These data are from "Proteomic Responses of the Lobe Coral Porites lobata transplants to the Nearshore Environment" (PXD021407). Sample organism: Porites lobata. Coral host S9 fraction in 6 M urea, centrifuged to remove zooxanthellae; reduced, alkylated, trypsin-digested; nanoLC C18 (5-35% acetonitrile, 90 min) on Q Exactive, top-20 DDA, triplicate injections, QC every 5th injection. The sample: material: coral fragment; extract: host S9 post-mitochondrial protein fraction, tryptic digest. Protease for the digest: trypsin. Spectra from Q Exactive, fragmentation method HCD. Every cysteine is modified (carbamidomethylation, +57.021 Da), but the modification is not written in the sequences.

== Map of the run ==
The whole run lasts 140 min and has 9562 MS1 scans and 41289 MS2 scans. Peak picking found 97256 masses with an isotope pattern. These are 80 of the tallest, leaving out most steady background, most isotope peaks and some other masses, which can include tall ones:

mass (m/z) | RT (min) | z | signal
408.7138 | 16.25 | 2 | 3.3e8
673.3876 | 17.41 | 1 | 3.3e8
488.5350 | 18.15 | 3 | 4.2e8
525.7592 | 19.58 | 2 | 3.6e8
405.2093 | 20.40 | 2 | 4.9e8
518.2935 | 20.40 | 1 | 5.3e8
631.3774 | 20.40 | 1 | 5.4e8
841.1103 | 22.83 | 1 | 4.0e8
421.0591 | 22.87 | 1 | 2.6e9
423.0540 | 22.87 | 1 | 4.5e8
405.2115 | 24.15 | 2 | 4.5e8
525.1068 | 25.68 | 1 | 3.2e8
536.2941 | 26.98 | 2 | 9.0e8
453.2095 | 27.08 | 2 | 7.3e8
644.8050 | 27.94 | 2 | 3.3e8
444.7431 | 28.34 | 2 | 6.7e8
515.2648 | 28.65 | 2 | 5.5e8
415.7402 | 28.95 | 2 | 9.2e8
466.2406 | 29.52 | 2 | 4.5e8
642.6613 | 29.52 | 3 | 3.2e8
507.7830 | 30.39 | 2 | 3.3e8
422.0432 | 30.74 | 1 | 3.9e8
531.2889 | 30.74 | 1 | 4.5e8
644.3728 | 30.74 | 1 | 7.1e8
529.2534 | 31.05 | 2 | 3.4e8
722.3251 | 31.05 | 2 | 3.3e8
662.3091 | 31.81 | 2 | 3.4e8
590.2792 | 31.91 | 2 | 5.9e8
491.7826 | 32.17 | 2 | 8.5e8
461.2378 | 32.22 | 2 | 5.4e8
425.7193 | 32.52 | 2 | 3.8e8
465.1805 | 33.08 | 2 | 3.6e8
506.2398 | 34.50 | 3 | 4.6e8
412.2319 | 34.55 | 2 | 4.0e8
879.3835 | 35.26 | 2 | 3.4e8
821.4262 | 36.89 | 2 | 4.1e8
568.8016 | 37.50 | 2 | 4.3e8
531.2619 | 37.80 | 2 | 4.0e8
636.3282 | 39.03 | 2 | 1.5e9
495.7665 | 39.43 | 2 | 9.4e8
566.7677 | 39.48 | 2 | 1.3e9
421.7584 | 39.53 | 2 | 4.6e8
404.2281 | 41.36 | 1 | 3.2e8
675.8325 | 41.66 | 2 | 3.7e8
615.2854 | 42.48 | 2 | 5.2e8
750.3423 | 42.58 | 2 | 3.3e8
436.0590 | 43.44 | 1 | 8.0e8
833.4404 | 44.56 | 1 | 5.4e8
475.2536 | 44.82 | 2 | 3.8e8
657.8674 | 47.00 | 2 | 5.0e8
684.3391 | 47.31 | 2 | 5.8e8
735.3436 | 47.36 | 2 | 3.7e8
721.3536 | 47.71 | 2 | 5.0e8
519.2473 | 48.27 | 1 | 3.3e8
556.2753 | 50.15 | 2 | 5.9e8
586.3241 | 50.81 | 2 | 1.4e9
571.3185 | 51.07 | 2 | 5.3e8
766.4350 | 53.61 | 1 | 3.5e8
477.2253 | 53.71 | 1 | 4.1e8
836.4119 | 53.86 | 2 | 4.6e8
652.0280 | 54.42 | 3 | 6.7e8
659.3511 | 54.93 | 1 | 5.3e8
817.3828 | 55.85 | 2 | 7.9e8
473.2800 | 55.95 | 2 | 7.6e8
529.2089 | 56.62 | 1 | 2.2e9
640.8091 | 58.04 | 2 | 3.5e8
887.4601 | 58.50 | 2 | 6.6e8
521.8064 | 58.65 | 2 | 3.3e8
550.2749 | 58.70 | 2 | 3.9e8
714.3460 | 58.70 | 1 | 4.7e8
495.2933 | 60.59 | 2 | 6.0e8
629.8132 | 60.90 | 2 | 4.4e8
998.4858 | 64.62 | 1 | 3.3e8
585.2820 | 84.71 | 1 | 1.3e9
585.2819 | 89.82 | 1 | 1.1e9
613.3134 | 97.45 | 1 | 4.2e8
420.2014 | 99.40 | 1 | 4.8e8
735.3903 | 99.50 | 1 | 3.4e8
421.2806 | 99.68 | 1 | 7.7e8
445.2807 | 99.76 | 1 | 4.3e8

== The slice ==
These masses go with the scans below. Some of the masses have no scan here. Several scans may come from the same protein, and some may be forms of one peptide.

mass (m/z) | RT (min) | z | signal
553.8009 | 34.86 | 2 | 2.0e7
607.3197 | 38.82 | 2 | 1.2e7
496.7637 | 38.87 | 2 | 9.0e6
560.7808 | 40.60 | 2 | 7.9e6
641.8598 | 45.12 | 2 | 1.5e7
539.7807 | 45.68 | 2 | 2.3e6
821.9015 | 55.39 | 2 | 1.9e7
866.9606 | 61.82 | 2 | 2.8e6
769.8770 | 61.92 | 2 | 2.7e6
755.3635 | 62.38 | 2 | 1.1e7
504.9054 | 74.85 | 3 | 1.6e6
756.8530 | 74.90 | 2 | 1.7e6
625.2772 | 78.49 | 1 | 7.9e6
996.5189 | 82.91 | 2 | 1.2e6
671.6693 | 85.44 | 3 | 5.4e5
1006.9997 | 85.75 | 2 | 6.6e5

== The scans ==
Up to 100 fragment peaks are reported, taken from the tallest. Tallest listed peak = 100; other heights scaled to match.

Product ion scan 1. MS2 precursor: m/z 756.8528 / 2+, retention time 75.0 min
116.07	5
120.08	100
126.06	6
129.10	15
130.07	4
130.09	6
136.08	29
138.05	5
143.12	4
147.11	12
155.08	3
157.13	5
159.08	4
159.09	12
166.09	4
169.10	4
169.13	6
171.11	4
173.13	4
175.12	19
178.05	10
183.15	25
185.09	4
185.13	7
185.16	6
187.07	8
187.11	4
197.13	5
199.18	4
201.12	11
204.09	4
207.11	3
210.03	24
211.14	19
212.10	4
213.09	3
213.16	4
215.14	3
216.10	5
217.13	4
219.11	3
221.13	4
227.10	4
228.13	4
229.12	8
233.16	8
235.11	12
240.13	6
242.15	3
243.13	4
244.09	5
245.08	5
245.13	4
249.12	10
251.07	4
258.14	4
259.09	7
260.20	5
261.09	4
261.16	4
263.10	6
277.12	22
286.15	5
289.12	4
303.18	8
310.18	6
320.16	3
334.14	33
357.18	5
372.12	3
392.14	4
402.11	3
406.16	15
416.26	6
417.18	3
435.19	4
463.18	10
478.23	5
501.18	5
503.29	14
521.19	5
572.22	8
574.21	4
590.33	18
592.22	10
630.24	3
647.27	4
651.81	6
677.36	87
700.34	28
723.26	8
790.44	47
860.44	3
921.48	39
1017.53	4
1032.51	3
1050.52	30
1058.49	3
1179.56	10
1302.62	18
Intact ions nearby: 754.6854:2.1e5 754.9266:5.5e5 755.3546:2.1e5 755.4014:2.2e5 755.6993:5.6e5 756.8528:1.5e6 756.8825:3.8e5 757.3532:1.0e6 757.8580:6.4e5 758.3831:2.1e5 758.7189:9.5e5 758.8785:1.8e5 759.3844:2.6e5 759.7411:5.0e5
Ion assignments: y1 +R 175.12; y2 +Q 303.18; y3 +L 416.26; y4 +S 503.29; y5 +S 590.33; y6 +S 677.36; y7 +I 790.44; y8 +M 921.48; y9 +E 1050.52; y10 +E 1179.56; b2 +AD 187.07; b3 +F 334.14; b4 +E 463.18; b5 +E 592.22; b6 +M 723.26; y2-NH3 286.15; y9-H2O 1032.51; b5-H2O 574.21; a2 159.08; a4 435.19; int IS-CO 173.13; int IS 201.12; int DF-CO 235.11; int LQ 242.15; int FE-CO 249.12; int EE 259.09; int EM 261.09; int DF 263.10; int FE 277.12; int DFE 392.14; int FEE 406.16; int DFEE 521.19; immonium F 120.08
Possible sequences:
  ADFEEMISSSLQR - 99%
Source protein: Uncharacterized protein (PLOB_00023445, A0ABN8NPU8)

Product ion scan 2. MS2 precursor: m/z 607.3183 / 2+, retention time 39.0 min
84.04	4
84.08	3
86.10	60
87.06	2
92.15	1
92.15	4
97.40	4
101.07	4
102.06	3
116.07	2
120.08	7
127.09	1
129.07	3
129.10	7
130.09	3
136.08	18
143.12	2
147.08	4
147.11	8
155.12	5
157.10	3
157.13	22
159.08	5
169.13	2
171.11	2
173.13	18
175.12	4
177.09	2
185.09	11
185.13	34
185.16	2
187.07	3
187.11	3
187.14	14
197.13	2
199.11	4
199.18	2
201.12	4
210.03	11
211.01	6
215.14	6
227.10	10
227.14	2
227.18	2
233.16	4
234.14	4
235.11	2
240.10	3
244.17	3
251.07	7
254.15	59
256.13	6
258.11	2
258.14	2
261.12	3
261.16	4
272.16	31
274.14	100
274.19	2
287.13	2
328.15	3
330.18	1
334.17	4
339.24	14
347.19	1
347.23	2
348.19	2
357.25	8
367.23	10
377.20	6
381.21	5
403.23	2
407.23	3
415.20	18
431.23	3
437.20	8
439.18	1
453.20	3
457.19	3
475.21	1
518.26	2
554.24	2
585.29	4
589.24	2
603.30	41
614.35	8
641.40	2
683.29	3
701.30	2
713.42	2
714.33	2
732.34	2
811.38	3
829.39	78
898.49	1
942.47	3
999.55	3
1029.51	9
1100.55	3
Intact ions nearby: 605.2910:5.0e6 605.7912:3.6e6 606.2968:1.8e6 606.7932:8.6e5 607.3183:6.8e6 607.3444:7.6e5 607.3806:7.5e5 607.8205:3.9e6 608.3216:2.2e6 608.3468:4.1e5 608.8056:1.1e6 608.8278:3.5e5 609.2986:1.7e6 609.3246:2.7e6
Ion assignments: y1 +K 147.11; y3 +TE 377.20; y5 +PE 603.30; y6 +E 732.34; y7 +P 829.39; y7^2+ 415.20; y8 +I 942.47; y9 +S 1029.51; y10 +A 1100.55; b2 +IA 185.13; b3 +S 272.16; y1-H2O 129.10; y1-NH3 130.09; y2-H2O 258.14; y5-H2O 585.29; y6-H2O 714.33; y7-H2O 811.38; b3-H2O 254.15; b4-H2O 367.23; a2 157.13; a3 244.17; int AS 159.08; int SI-CO 173.13; int PE-CO 199.11; int SI 201.12; int PE 227.10; int PET 328.15; int PEPE 453.20; int EPET 457.19; int PEPET 554.24; int PEPETE 683.29; immonium E-H2O 84.04; immonium K-NH3 84.08; immonium L/I 86.10; immonium E 102.06
Possible sequences:
  IASIPEPETEK - 99%
Source protein: Uncharacterized protein (PLOB_00023445, A0ABN8NPU8)

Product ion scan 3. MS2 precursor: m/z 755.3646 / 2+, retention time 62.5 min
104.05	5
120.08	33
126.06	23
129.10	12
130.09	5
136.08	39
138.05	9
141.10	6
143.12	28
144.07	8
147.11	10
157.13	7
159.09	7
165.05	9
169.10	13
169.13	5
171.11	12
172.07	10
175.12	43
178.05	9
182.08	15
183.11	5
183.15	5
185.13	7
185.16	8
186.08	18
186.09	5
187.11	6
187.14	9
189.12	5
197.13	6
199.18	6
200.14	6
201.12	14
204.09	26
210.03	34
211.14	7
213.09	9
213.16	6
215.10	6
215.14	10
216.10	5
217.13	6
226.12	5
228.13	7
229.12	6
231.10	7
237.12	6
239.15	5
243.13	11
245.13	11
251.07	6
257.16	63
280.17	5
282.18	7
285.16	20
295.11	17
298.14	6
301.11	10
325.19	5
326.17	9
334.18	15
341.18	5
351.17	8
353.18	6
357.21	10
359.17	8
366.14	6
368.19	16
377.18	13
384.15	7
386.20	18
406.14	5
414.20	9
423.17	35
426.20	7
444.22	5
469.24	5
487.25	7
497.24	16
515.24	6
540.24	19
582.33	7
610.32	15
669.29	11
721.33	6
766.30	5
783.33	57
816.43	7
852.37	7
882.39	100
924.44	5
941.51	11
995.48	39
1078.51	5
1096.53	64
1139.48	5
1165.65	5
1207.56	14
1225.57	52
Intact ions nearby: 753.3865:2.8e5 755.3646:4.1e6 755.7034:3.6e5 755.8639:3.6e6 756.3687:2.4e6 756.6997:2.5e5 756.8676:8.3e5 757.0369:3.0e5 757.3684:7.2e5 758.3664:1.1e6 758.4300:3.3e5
Ion assignments: y1 +R 175.12; y3 +SD 377.18; y4 +Y 540.24; y5 +E 669.29; y6 +N 783.33; y7 +V 882.39; y8 +I 995.48; y9 +T 1096.53; y10 +E 1225.57; b3 +GGG 172.07; b4 +I 285.16; b5 +E 414.20; b6 +T 515.24; y3-H2O 359.17; y6-NH3 766.30; y9-H2O 1078.51; y10-H2O 1207.56; b6-H2O 497.24; b7-H2O 610.32; a4 257.16; a5 386.20; a6 487.25; int GI-CO 143.12; int GI 171.11; int IV-CO 185.16; int TI-CO 187.14; int TI-H2O 197.13; int ET-H2O 213.09; int IV 213.16; int TI 215.14; int GGI 228.13; int ET 231.10; int IE 243.13; immonium Y 136.08
Possible sequences:
  GGGIETIVNEYSDR - 99%
Source protein: Uncharacterized protein (PLOB_00023445, A0ABN8NPU8)

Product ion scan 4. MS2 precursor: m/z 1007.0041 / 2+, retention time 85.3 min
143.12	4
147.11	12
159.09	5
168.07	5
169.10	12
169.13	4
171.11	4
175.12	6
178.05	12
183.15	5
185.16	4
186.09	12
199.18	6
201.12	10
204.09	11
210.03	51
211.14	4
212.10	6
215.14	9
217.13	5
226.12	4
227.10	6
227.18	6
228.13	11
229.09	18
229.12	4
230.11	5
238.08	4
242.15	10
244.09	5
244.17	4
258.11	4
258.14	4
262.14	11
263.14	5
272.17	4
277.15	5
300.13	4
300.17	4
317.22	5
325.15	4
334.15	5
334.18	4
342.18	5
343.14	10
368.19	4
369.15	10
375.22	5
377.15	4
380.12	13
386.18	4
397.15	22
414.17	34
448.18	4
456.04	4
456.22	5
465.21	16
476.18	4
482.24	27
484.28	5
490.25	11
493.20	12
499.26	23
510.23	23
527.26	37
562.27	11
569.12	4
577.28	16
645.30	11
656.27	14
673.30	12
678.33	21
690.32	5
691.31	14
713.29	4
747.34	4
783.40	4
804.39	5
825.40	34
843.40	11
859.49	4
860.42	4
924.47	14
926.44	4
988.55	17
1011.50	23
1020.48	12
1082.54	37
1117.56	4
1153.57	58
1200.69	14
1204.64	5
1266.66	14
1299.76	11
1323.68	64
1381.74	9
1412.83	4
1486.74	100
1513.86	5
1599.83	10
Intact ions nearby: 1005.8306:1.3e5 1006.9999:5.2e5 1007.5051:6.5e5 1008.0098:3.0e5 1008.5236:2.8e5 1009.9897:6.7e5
Ion assignments: y1 +K 147.11; y2 +D 262.14; y3 +I 375.22; y4 +D 490.25; y5 +S 577.28; y6 +T 678.33; y7 +F 825.40; y8 +V 924.47; y9 +S 1011.50; y10 +A 1082.54; y11 +A 1153.57; y12 +L 1266.66; y13 +G 1323.68; y14 +Y 1486.74; y15 +I 1599.83; b2 +AN 186.09; b3 +N 300.13; b4 +N 414.17; b5 +I 527.26; b6 +Y 690.32; b7 +G 747.34; b8 +L 860.42; b4-NH3 397.15; b5-NH3 510.23; b6-NH3 673.30; b8-NH3 843.40; a4 386.18; a5 499.26; int GL-CO 143.12; int GL 171.11; int DI-CO 201.12; int AAS-H2O 212.10; int NI 228.13; int NN 229.09; int DI 229.12; int AAS 230.11; int GLA 242.15; int ASV 258.14; int IY 277.15; int IYG 334.18; int NNI 342.18; int NNN 343.14; int NNNI 456.22
Possible sequences:
  ANNNIYGLAASVFTSDIDK - 99%
Source protein: Aldehyde dehydrogenase domain-containing protein (PLOB_00021531, A0ABN8NKE3)

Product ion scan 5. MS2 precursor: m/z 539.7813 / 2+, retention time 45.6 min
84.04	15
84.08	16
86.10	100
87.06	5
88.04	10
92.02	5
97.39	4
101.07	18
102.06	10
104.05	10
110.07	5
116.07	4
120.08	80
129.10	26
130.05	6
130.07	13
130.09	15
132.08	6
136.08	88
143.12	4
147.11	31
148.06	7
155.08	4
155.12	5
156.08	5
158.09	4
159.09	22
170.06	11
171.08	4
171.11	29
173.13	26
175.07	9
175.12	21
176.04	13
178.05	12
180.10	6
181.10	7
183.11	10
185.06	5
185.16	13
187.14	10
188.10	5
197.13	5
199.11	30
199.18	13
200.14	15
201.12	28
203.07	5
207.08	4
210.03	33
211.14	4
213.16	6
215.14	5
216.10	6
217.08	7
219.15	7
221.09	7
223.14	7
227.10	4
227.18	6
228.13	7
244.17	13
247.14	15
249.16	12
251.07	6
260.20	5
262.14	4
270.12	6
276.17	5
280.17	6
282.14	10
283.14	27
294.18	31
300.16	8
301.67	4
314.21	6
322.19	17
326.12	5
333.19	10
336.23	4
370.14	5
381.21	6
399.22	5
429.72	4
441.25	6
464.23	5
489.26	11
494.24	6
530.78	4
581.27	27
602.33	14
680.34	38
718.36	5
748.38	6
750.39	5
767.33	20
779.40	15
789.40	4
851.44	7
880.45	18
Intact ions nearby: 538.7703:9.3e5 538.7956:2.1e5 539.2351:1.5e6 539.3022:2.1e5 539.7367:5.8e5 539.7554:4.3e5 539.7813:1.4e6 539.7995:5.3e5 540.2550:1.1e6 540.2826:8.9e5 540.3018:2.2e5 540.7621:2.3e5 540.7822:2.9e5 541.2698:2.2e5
Ion assignments: y1 +R 175.12; y4 +FGD 494.24; y5 +S 581.27; y6 +V 680.34; y7 +V 779.40; y8 +T 880.45; y9^2+ +P 489.26; b2 +TP 199.11; b3 +T 300.16; b4 +V 399.22; y1-NH3 158.09; b2-H2O 181.10; b3-H2O 282.14; b4-H2O 381.21; a2 171.11; precursor-H2O^2+ 530.78; immonium D 88.04; immonium F 120.08
Possible sequences:
  TPTVVSFGDR - 99%
Source protein: Uncharacterized protein (PLOB_00023445, A0ABN8NPU8)

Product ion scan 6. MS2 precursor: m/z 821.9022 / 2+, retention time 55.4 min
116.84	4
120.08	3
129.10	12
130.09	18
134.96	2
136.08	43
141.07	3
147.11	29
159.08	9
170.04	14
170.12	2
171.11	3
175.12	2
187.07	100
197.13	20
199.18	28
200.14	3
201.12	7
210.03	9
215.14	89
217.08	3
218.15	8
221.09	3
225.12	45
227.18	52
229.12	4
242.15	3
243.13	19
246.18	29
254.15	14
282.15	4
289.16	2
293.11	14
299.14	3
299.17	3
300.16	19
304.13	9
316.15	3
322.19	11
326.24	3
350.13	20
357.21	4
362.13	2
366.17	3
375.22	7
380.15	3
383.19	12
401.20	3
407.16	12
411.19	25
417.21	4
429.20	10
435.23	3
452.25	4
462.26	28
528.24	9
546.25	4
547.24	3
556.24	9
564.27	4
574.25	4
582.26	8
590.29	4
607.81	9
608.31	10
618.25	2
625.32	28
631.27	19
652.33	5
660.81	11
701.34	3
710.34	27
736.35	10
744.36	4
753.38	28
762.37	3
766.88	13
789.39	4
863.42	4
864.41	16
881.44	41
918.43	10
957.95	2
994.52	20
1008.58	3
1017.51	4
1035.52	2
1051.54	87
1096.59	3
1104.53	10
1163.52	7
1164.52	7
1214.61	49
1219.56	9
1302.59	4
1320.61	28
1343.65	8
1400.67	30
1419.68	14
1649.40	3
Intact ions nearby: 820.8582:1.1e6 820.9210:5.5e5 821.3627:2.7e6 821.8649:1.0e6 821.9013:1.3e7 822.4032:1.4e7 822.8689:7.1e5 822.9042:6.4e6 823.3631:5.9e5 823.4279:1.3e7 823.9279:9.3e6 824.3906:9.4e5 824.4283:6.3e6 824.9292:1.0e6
Ion assignments: y1 +K 147.11; y2 +V 246.18; y3 +E 375.22; y4 +S 462.26; y5 +Y 625.32; y6 +Q 753.38; y7 +Q 881.44; y8 +L 994.52; y9 +G 1051.54; y10 +Y 1214.61; y10^2+ 607.81; y11 +E 1343.65; y12 +G 1400.67; b2 +EL 243.13; b3 +G 300.16; b4 +E 429.20; b7 +YGL 762.37; y1-H2O 129.10; y1-NH3 130.09; y3-H2O 357.21; y6-NH3 736.35; y7-H2O 863.42; y7-NH3 864.41; b2-H2O 225.12; b3-H2O 282.15; b4-H2O 411.19; b5-H2O 574.25; b6-H2O 631.27; b7-H2O 744.36; b10-NH3 1164.52; a2 215.14; a4 401.20; int GE-CO 159.08; int LG 171.11; int GE 187.07; int EV-CO 201.12; int SE 217.08; int YG 221.09; int EV 229.12; int LQ 242.15; int EY 293.11; int GLQ 299.17; int SEV 316.15; int GEY 350.13; int YSE-H2O 362.13; int YSE 380.15; int GEYG 407.16; immonium Y 136.08; y10^2+ M+1 608.31
Possible sequences:
  ELGEYGLQQYSEVK - 99%
Source protein: Aldehyde dehydrogenase domain-containing protein (PLOB_00021531, A0ABN8NKE3)

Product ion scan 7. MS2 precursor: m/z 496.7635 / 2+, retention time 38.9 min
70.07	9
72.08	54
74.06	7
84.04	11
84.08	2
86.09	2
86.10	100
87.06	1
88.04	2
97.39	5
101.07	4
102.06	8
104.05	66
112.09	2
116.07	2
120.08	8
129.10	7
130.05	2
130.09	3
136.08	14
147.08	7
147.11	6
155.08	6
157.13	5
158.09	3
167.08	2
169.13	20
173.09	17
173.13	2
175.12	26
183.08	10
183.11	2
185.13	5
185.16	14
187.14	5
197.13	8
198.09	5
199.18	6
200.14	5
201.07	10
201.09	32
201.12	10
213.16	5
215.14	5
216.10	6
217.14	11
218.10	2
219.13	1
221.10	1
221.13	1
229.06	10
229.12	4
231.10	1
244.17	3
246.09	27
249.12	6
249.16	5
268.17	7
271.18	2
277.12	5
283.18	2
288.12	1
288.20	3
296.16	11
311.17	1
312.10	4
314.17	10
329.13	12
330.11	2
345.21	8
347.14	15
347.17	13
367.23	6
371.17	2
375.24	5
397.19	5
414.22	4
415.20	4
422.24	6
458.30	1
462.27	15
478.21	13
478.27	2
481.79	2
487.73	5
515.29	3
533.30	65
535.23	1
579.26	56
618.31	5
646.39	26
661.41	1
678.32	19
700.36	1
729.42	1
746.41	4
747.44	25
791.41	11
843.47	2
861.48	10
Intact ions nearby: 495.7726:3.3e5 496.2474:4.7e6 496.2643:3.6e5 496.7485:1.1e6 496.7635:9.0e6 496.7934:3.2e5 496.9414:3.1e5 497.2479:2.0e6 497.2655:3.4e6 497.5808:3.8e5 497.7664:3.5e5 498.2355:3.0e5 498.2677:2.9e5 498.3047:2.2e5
Ion assignments: y1 +R 175.12; y2 +I 288.20; y3 +S 375.24; y4 +S 462.27; y5 +A 533.30; y6 +I 646.39; y7 +T 747.44; y8 +N 861.48; b2 +MN 246.09; b3 +T 347.14; y1-NH3 158.09; y2-NH3 271.18; y5-H2O 515.29; y7-H2O 729.42; y8-H2O 843.47; y8-H2O^2+ 422.24; b2-NH3 229.06; b3-H2O 329.13; b3-NH3 330.11; a2 218.10; int IA-CO 157.13; int SI-CO 173.13; int SI-H2O 183.11; int IA 185.13; int TI-CO 187.14; int TI-H2O 197.13; int NT-H2O 198.09; int SI 201.12; int TI 215.14; int NT 216.10; immonium T 74.06; immonium L/I 86.10; immonium N 87.06; immonium M 104.05; immonium R-NH3 112.09
Possible sequences:
  MNTIASSIR - 99%
Source protein: Aldehyde dehydrogenase domain-containing protein (PLOB_00021531, A0ABN8NKE3)

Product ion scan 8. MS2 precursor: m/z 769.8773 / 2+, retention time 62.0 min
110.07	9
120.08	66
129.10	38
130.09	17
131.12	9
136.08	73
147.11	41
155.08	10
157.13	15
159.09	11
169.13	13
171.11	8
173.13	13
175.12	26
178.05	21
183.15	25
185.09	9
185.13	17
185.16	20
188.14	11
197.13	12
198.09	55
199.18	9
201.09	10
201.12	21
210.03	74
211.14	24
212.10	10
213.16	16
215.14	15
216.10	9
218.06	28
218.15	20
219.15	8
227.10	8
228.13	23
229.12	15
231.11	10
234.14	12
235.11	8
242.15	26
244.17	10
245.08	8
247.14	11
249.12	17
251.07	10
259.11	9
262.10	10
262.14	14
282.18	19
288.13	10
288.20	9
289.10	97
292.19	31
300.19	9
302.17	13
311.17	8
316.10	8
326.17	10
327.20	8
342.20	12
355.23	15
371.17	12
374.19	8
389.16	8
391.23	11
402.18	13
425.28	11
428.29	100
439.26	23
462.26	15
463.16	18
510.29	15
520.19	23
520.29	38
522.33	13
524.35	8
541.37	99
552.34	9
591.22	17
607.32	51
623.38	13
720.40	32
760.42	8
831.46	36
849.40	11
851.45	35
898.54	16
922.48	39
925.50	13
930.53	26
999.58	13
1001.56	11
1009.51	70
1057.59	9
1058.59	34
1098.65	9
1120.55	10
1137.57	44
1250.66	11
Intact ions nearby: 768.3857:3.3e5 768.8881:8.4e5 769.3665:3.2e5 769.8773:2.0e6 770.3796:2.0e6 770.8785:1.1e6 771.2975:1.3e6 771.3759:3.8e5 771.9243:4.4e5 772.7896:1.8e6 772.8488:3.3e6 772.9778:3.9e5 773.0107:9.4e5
Ion assignments: y1 +R 175.12; y4 +PTF 520.29; y5 +S 607.32; y6 +L 720.40; y7 +M 851.45; y8 +A 922.48; y9 +S 1009.51; y10 +Q 1137.57; y11 +L 1250.66; b2 +GC 218.06; b3 +A 289.10; b4 +L 402.18; y10-NH3 1120.55; a4 374.19; immonium F 120.08
Possible sequences:
  GCALQSAMLSPTFR - 99%
Source protein: Uncharacterized protein (PLOB_00023445, A0ABN8NPU8)

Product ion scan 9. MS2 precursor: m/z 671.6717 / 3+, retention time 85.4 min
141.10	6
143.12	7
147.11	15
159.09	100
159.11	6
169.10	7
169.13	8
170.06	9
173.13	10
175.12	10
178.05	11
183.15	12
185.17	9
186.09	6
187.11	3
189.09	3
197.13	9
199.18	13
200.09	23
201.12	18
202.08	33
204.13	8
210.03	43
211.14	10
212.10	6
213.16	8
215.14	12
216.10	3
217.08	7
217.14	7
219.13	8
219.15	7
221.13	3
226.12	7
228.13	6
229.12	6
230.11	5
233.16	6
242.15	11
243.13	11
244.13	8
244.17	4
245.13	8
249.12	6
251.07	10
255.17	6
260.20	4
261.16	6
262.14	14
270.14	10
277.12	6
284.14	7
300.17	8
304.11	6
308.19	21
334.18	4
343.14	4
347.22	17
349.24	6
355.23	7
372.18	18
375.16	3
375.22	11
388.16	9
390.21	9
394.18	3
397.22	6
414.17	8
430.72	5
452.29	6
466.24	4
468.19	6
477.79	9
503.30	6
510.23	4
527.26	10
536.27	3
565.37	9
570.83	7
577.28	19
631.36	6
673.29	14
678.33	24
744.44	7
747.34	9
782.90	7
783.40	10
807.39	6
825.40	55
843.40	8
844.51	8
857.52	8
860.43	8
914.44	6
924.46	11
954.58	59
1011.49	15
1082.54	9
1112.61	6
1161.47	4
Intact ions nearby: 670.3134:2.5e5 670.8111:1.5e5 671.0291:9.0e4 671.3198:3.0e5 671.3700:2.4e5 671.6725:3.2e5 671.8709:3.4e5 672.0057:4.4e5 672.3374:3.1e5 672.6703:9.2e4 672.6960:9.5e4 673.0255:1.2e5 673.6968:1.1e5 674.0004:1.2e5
Same neutral mass as scan 4, in a different charge state and at about the same time. The peaks in common include that scan's y2, y3, y5, y6, y7, y8, y9 and y10.
Ion assignments: y1 +K 147.11; y2 +D 262.14; y3 +I 375.22; y5 +SD 577.28; y6 +T 678.33; y7 +F 825.40; y8 +V 924.46; y9 +S 1011.49; y10 +A 1082.54; b2 +AN 186.09; b4 +NN 414.17; b5 +I 527.26; b7 +YG 747.34; b8 +L 860.43; y2-H2O 244.13; y7-H2O 807.39; b5-NH3 510.23; b6-NH3 673.29; b8-NH3 843.40; b9-NH3 914.44; int AAS-H2O 212.10; int AAS 230.11; int GLA 242.15; int TSD 304.11; int IYG 334.18; int NNN 343.14
Possible sequences:
  ANNNIYGLAASVFTSDIDK - 99%
Source protein: Aldehyde dehydrogenase domain-containing protein (PLOB_00021531, A0ABN8NKE3)

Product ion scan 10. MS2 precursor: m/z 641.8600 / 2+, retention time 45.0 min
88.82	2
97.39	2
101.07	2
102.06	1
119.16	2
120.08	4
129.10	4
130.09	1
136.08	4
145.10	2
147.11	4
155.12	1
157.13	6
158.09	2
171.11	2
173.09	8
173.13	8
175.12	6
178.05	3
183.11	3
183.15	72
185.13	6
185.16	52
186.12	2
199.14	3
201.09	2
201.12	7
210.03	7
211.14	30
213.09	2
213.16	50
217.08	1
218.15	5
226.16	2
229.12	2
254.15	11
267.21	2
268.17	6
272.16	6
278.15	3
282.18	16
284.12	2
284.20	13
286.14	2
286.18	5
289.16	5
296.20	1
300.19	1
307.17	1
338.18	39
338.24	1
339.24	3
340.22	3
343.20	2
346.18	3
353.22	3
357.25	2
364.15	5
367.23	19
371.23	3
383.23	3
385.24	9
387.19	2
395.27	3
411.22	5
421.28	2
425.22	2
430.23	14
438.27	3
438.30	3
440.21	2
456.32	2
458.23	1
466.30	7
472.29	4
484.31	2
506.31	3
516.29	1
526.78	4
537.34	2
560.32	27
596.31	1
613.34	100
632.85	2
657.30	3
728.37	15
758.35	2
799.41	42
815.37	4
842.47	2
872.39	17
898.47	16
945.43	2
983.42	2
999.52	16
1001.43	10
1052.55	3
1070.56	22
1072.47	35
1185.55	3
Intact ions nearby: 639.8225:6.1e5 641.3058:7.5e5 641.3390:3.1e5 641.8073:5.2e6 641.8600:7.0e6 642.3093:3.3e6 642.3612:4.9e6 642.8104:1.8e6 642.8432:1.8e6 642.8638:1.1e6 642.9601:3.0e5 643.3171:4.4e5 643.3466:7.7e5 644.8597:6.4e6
Ion assignments: y1 +R 175.12; y3 +GG 289.16; y5 +NL 516.29; y6 +P 613.34; y6^2+ 307.17; y7 +D 728.37; y8 +A 799.41; y9 +V 898.47; y10 +T 999.52; y11 +A 1070.56; b2 +VL 213.16; b3 +A 284.20; b4 +T 385.24; b5 +V 484.31; y1-NH3 158.09; y6-NH3 596.31; y11-H2O 1052.55; y11-H2O^2+ 526.78; b4-H2O 367.23; b5-H2O 466.30; b6-H2O 537.34; a2 185.16; a4 357.25; a5 456.32; precursor-H2O^2+ 632.85; int AT-CO 145.10; int LA-CO 157.13; int VA 171.11; int AT 173.09; int TV-CO 173.13; int TV-H2O 183.11; int LA 185.13; int TV 201.12; int DP 213.09; int ATV-H2O 254.15; int LAT-H2O 268.17; int ATV 272.16; int ADP 284.12; int VAD 286.14; int LAT 286.18; int ATVA 343.20; int TVAD 387.19; int DPNL 440.21
Possible sequences:
  VLATVADPNLGGR - 99%
Source protein: Uncharacterized protein (PLOB_00023445, A0ABN8NPU8)

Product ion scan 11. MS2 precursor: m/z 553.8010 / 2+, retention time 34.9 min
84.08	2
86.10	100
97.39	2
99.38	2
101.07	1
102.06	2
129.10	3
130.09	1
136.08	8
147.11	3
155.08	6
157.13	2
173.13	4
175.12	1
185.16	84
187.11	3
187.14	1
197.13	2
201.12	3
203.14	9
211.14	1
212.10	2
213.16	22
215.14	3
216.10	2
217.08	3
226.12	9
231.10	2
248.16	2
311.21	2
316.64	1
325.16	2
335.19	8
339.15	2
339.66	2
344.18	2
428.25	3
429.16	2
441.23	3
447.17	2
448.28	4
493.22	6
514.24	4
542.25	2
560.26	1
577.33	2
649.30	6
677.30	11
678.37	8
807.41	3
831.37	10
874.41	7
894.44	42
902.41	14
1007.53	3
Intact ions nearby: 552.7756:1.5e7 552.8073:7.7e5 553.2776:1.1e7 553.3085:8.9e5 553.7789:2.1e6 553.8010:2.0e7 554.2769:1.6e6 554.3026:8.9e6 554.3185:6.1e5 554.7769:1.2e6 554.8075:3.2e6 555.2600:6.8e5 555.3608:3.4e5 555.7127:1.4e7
Ion assignments: y1 +K 147.11; y2 +T 248.16; y3 +S 335.19; y4 +L 448.28; y6 +TE 678.37; y7 +E 807.41; y8 +S 894.44; y9 +I 1007.53; b2 +VI 213.16; y1-H2O 129.10; y1-NH3 130.09; a2 185.16; int IS-CO 173.13; int IS 201.12; int SE 217.08; int ET 231.10; int TEL 344.18; int SETE 447.17; immonium K-NH3 84.08; immonium L/I 86.10; immonium E 102.06
Possible sequences:
  VISETELSTK - 99%
Source protein: Uncharacterized protein (PLOB_00023445, A0ABN8NPU8)

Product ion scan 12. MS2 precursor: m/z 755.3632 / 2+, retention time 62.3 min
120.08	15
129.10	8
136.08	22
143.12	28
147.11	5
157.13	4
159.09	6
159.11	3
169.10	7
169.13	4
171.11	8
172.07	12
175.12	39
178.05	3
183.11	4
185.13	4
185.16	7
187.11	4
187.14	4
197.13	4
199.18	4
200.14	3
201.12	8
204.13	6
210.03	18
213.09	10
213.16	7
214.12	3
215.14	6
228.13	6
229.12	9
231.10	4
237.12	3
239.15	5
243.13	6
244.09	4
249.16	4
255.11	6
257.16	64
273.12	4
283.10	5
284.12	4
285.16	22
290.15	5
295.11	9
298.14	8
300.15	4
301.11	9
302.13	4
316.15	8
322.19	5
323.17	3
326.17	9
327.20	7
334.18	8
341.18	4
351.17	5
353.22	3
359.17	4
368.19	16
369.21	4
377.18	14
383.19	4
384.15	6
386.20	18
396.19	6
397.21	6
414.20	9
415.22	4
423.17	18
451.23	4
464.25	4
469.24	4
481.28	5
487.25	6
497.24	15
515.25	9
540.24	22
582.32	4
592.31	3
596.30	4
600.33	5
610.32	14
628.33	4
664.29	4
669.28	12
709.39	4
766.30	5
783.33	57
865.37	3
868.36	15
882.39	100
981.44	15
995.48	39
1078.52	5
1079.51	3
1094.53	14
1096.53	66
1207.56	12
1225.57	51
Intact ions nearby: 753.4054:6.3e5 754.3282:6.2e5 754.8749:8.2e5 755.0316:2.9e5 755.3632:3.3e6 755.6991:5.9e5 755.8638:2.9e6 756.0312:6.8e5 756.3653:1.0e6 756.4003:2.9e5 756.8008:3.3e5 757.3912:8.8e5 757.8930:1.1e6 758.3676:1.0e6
The same precursor as scan 3 and at about the same time. Recurring here: scan 3's y3, y4, y5, y6, y7, y8, y9 and y10.
Ion assignments: y1 +R 175.12; y2 +D 290.15; y3 +S 377.18; y4 +Y 540.24; y5 +E 669.28; y6 +N 783.33; y7 +V 882.39; y8 +I 995.48; y9 +T 1096.53; y10 +E 1225.57; b3 +GGG 172.07; b4 +I 285.16; b5 +E 414.20; b6 +T 515.25; b7 +I 628.33; y2-NH3 273.12; y6-NH3 766.30; y7-NH3 865.37; y9-H2O 1078.52; y9-NH3 1079.51; y10-H2O 1207.56; b5-H2O 396.19; b6-H2O 497.24; b7-H2O 610.32; b8-H2O 709.39; a4 257.16; a5 386.20; a6 487.25; a7 600.33; int GI-CO 143.12; int GI 171.11; int IV-CO 185.16; int TI-CO 187.14; int TI-H2O 197.13; int ET-H2O 213.09; int IV 213.16; int VN 214.12; int TI 215.14; int GGI 228.13; int ET 231.10; int IE 243.13; int NE 244.09; int GIE 300.15; int IVN 327.20; immonium Y 136.08
Possible sequences:
  GGGIETIVNEYSDR - 99%
Source protein: Uncharacterized protein (PLOB_00023445, A0ABN8NPU8)

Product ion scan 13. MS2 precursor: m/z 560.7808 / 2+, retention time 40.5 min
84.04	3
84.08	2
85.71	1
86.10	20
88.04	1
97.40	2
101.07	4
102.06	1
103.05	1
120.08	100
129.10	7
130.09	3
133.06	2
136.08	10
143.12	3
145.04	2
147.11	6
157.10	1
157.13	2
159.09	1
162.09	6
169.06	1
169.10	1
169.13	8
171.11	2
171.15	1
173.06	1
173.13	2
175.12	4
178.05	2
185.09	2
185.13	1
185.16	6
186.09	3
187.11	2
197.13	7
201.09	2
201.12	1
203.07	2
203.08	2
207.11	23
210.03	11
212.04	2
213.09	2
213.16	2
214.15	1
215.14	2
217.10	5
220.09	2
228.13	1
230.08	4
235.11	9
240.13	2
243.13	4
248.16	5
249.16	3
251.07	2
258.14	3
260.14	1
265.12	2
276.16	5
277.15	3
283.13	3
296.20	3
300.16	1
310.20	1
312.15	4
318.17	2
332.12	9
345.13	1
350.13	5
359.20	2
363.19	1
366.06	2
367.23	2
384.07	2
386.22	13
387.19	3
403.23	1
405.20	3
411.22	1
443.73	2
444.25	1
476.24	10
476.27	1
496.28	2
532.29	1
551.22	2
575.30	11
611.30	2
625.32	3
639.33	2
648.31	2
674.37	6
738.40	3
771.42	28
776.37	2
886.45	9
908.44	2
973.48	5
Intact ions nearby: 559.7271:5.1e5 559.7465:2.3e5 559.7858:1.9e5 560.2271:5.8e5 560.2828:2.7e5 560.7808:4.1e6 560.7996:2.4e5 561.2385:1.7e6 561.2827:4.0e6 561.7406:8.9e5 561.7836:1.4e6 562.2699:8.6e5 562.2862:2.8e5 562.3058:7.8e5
Ion assignments: y1 +K 147.11; y2 +E 276.16; y3 +E 405.20; y4 +A 476.24; y5 +V 575.30; y6 +V 674.37; y7 +P 771.42; y7^2+ 386.22; y8 +D 886.45; y8^2+ 443.73; y9 +S 973.48; b2 +FS 235.11; b3 +D 350.13; y1-H2O 129.10; y1-NH3 130.09; y2-H2O 258.14; y3-H2O 387.19; b2-H2O 217.10; b3-H2O 332.12; a2 207.11; int VA-CO 143.12; int PV-CO 169.13; int VA 171.11; int DP-CO 185.09; int PV 197.13; int AE 201.09; int SD 203.07; int DP 213.09; int PVV 296.20; int VAE 300.16; int DPV 312.15; int PVVA 367.23; int DPVV 411.22; int PVVAE 496.28; int PVVAEE 625.32; immonium E-H2O 84.04; immonium K-NH3 84.08; immonium D 88.04; immonium E 102.06; immonium F 120.08
Possible sequences:
  FSDPVVAEEK - 99%
Source protein: Uncharacterized protein (PLOB_00023445, A0ABN8NPU8)

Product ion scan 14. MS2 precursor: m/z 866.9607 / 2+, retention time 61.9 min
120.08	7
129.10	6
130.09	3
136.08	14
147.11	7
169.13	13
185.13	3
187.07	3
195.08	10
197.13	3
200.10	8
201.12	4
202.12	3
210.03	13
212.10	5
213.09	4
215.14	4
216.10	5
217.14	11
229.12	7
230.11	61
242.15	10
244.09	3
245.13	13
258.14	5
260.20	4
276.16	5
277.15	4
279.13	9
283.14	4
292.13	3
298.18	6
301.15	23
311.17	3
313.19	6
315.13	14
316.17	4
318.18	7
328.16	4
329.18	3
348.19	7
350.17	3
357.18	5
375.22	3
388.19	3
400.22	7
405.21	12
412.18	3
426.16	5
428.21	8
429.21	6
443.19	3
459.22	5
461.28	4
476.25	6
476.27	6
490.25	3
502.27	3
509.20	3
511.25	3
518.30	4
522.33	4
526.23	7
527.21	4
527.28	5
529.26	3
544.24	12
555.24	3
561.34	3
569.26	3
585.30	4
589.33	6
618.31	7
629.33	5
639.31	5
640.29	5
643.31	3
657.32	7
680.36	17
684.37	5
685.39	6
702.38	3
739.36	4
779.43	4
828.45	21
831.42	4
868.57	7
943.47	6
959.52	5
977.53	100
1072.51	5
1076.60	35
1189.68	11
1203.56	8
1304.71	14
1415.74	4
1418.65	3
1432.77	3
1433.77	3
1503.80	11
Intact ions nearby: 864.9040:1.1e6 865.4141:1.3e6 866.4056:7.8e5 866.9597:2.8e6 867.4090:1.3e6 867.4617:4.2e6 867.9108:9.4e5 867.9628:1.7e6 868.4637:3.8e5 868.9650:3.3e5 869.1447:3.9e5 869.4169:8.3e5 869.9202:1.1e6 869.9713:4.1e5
Ion assignments: y1 +K 147.11; y2 +E 276.16; y3 +V 375.22; y4 +T 476.27; y6 +GF 680.36; y7 +V 779.43; y9 +PT 977.53; y10 +V 1076.60; y11 +I 1189.68; y12 +D 1304.71; y13 +Q 1432.77; y14 +A 1503.80; b2 +TQ 230.11; b3 +A 301.15; b4 +Q 429.21; b5 +D 544.24; b6 +I 657.32; y1-H2O 129.10; y1-NH3 130.09; y2-H2O 258.14; y9-H2O 959.52; y13-NH3 1415.74; b2-H2O 212.10; b2-NH3 213.09; b3-H2O 283.14; b4-NH3 412.18; b5-H2O 526.23; b5-NH3 527.21; b6-H2O 639.31; b6-NH3 640.29; b7-NH3 739.36; a2 202.12; a6 629.33; int VP-CO 169.13; int VP 197.13; int QA 200.10; int TV 201.12; int QD-CO 216.10; int DI 229.12; int QD 244.09; int VPT 298.18; int AQD 315.13; int QAQ 328.16; int FTV 348.19; int QDI 357.18; int TVGF 405.21; int AQDI 428.21; int QAQD 443.19; int PTVGF 502.27; immonium F 120.08; y13 M+1 1433.77
Possible sequences:
  TQAQDIVPTVGFTVEK - 99%
Source protein: ADP-ribosylation factor-like protein 6 (PLOB_00000591, A0ABN8MRH9)

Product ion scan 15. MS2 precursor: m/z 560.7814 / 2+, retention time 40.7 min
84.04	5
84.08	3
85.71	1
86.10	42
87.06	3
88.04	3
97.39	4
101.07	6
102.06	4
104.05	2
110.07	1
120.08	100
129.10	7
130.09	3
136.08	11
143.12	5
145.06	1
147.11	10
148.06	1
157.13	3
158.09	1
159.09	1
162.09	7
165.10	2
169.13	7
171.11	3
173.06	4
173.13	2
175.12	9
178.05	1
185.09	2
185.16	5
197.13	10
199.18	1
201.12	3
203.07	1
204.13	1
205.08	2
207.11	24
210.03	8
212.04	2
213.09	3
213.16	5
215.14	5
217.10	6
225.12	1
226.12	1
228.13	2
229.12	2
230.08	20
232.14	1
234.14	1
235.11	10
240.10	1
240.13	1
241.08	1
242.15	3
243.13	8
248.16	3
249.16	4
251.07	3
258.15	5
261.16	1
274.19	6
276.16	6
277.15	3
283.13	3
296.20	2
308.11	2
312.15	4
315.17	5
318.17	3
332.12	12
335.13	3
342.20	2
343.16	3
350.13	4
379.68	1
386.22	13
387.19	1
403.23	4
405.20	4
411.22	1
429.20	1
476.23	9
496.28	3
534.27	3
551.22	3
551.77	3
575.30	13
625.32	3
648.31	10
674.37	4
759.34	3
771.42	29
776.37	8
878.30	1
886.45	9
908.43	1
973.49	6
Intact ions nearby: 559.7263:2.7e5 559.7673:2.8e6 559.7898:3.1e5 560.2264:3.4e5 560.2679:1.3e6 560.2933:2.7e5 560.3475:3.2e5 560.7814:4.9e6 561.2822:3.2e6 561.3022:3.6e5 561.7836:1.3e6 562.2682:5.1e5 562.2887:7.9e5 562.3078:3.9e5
The same precursor as scan 13 and at about the same time. Shared peaks include scan 13's y3, y4, y5, y6, y7, y7^2+, y8 and y9.
Ion assignments: y1 +K 147.11; y2 +E 276.16; y3 +E 405.20; y4 +A 476.23; y5 +V 575.30; y6 +V 674.37; y7 +P 771.42; y7^2+ 386.22; y8 +D 886.45; y9 +S 973.49; b2 +FS 235.11; b3 +D 350.13; y1-H2O 129.10; y1-NH3 130.09; y2-H2O 258.15; y3-H2O 387.19; b2-H2O 217.10; b3-H2O 332.12; a2 207.11; int VA-CO 143.12; int PV-CO 169.13; int VA 171.11; int DP-CO 185.09; int PV 197.13; int SD 203.07; int DP 213.09; int PVV 296.20; int DPV 312.15; int DPVV 411.22; int VAEE 429.20; int PVVAE 496.28; int PVVAEE 625.32; immonium E-H2O 84.04; immonium K-NH3 84.08; immonium D 88.04; immonium E 102.06; immonium F 120.08
Possible sequences:
  FSDPVVAEEK - 99%
Source protein: Uncharacterized protein (PLOB_00023445, A0ABN8NPU8)

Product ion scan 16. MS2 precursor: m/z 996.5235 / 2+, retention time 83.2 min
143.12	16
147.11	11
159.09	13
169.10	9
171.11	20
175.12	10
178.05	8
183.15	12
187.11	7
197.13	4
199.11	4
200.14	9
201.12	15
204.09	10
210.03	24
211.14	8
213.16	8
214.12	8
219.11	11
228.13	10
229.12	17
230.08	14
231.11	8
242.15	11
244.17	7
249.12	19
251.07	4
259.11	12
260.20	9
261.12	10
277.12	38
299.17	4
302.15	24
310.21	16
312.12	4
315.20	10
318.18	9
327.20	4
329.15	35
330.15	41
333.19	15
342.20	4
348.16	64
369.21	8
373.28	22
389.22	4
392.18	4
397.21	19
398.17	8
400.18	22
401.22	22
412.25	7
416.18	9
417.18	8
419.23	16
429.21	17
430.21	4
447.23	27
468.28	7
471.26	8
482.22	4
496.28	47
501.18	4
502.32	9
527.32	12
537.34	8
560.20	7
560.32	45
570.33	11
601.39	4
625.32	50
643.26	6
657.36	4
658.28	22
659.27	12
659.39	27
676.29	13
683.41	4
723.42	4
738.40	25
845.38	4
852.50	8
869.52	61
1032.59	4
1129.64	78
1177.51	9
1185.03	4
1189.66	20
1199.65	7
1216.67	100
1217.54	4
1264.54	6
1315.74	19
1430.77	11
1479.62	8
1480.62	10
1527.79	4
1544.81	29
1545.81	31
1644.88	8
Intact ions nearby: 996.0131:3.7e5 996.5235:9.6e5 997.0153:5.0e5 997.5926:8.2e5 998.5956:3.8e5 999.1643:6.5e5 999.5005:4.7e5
Ion assignments: y1 +K 147.11; y2 +W 333.19; y3 +N 447.23; y4 +L 560.32; y5 +V 659.39; y7 +PI 869.52; y8 +Y 1032.59; y9 +P 1129.64; y10 +S 1216.67; y11 +V 1315.74; y12 +D 1430.77; b2 +EF 277.12; b3 +A 348.16; b6 +VND 676.29; b14 1544.81; y3-NH3 430.21; y7-NH3 852.50; y10-NH3 1199.65; b2-H2O 259.11; b3-H2O 330.15; b4-H2O 429.21; b6-H2O 658.28; b6-NH3 659.27; b8-NH3 845.38; b14-NH3 1527.79; a2 249.12; int AV-CO 143.12; int VS-H2O 169.10; int AV 171.11; int PI-CO 183.15; int VS 187.11; int LN-CO 200.14; int PI 211.14; int IV 213.16; int VN 214.12; int FA 219.11; int LN 228.13; int ND 230.08; int PY 261.12; int PIV 310.21; int FAV 318.18; int VLN 327.20; int VND 329.15; int AVND 400.18; int NDVS 416.18; int PYPI 471.26; int PIVLN 537.34; int PYPIV 570.33; int PYPIVL 683.41; int PIVLNW 723.42; immonium W 159.09; b14 M+1 1545.81
Possible sequences:
  EFAVNDVSPYPIVLNWK selected as M+1 - 99%
Source protein: Uncharacterized protein (PLOB_00023445, A0ABN8NPU8)

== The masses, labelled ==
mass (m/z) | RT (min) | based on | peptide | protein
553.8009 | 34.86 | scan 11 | VISETELSTK | Uncharacterized protein (A0ABN8NPU8)
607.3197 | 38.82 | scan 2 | IASIPEPETEK | Uncharacterized protein (A0ABN8NPU8)
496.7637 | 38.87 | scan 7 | MNTIASSIR | Aldehyde dehydrogenase domain-containing protein (A0ABN8NKE3)
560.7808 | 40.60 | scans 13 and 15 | FSDPVVAEEK | Uncharacterized protein (A0ABN8NPU8)
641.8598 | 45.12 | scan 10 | VLATVADPNLGGR | Uncharacterized protein (A0ABN8NPU8)
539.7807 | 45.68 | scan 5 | TPTVVSFGDR | Uncharacterized protein (A0ABN8NPU8)
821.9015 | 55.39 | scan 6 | ELGEYGLQQYSEVK | Aldehyde dehydrogenase domain-containing protein (A0ABN8NKE3)
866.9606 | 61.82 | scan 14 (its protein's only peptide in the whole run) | TQAQDIVPTVGFTVEK | ADP-ribosylation factor-like protein 6 (A0ABN8MRH9) (rests on one peptide)
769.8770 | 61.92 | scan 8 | GCALQSAMLSPTFR | Uncharacterized protein (A0ABN8NPU8)
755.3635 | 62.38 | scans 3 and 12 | GGGIETIVNEYSDR | Uncharacterized protein (A0ABN8NPU8)
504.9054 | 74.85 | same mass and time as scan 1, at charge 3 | ADFEEMISSSLQR | Uncharacterized protein (A0ABN8NPU8)
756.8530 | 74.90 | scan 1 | ADFEEMISSSLQR | Uncharacterized protein (A0ABN8NPU8)
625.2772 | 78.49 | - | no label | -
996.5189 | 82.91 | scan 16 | EFAVNDVSPYPIVLNWK selected as M+1 | Uncharacterized protein (A0ABN8NPU8)
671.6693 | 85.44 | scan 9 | ANNNIYGLAASVFTSDIDK | Aldehyde dehydrogenase domain-containing protein (A0ABN8NKE3)
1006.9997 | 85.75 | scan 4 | ANNNIYGLAASVFTSDIDK | Aldehyde dehydrogenase domain-containing protein (A0ABN8NKE3)

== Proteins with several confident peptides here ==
- Scans 1, 2, 3, 5, 8, 10, 11, 12, 13, 15 and 16: 9 peptides of Uncharacterized protein (PLOB_00023445, A0ABN8NPU8). These scans cover residues 20-33, 35-44, 75-84, 127-136, 220-232, 302-314, 373-386, 389-405 and 499-509 of its 870 residues.
- Scans 4, 6, 7 and 9: 3 peptides of Aldehyde dehydrogenase domain-containing protein (PLOB_00021531, A0ABN8NKE3). These scans cover residues 450-477 and 506-519 of its 530 residues.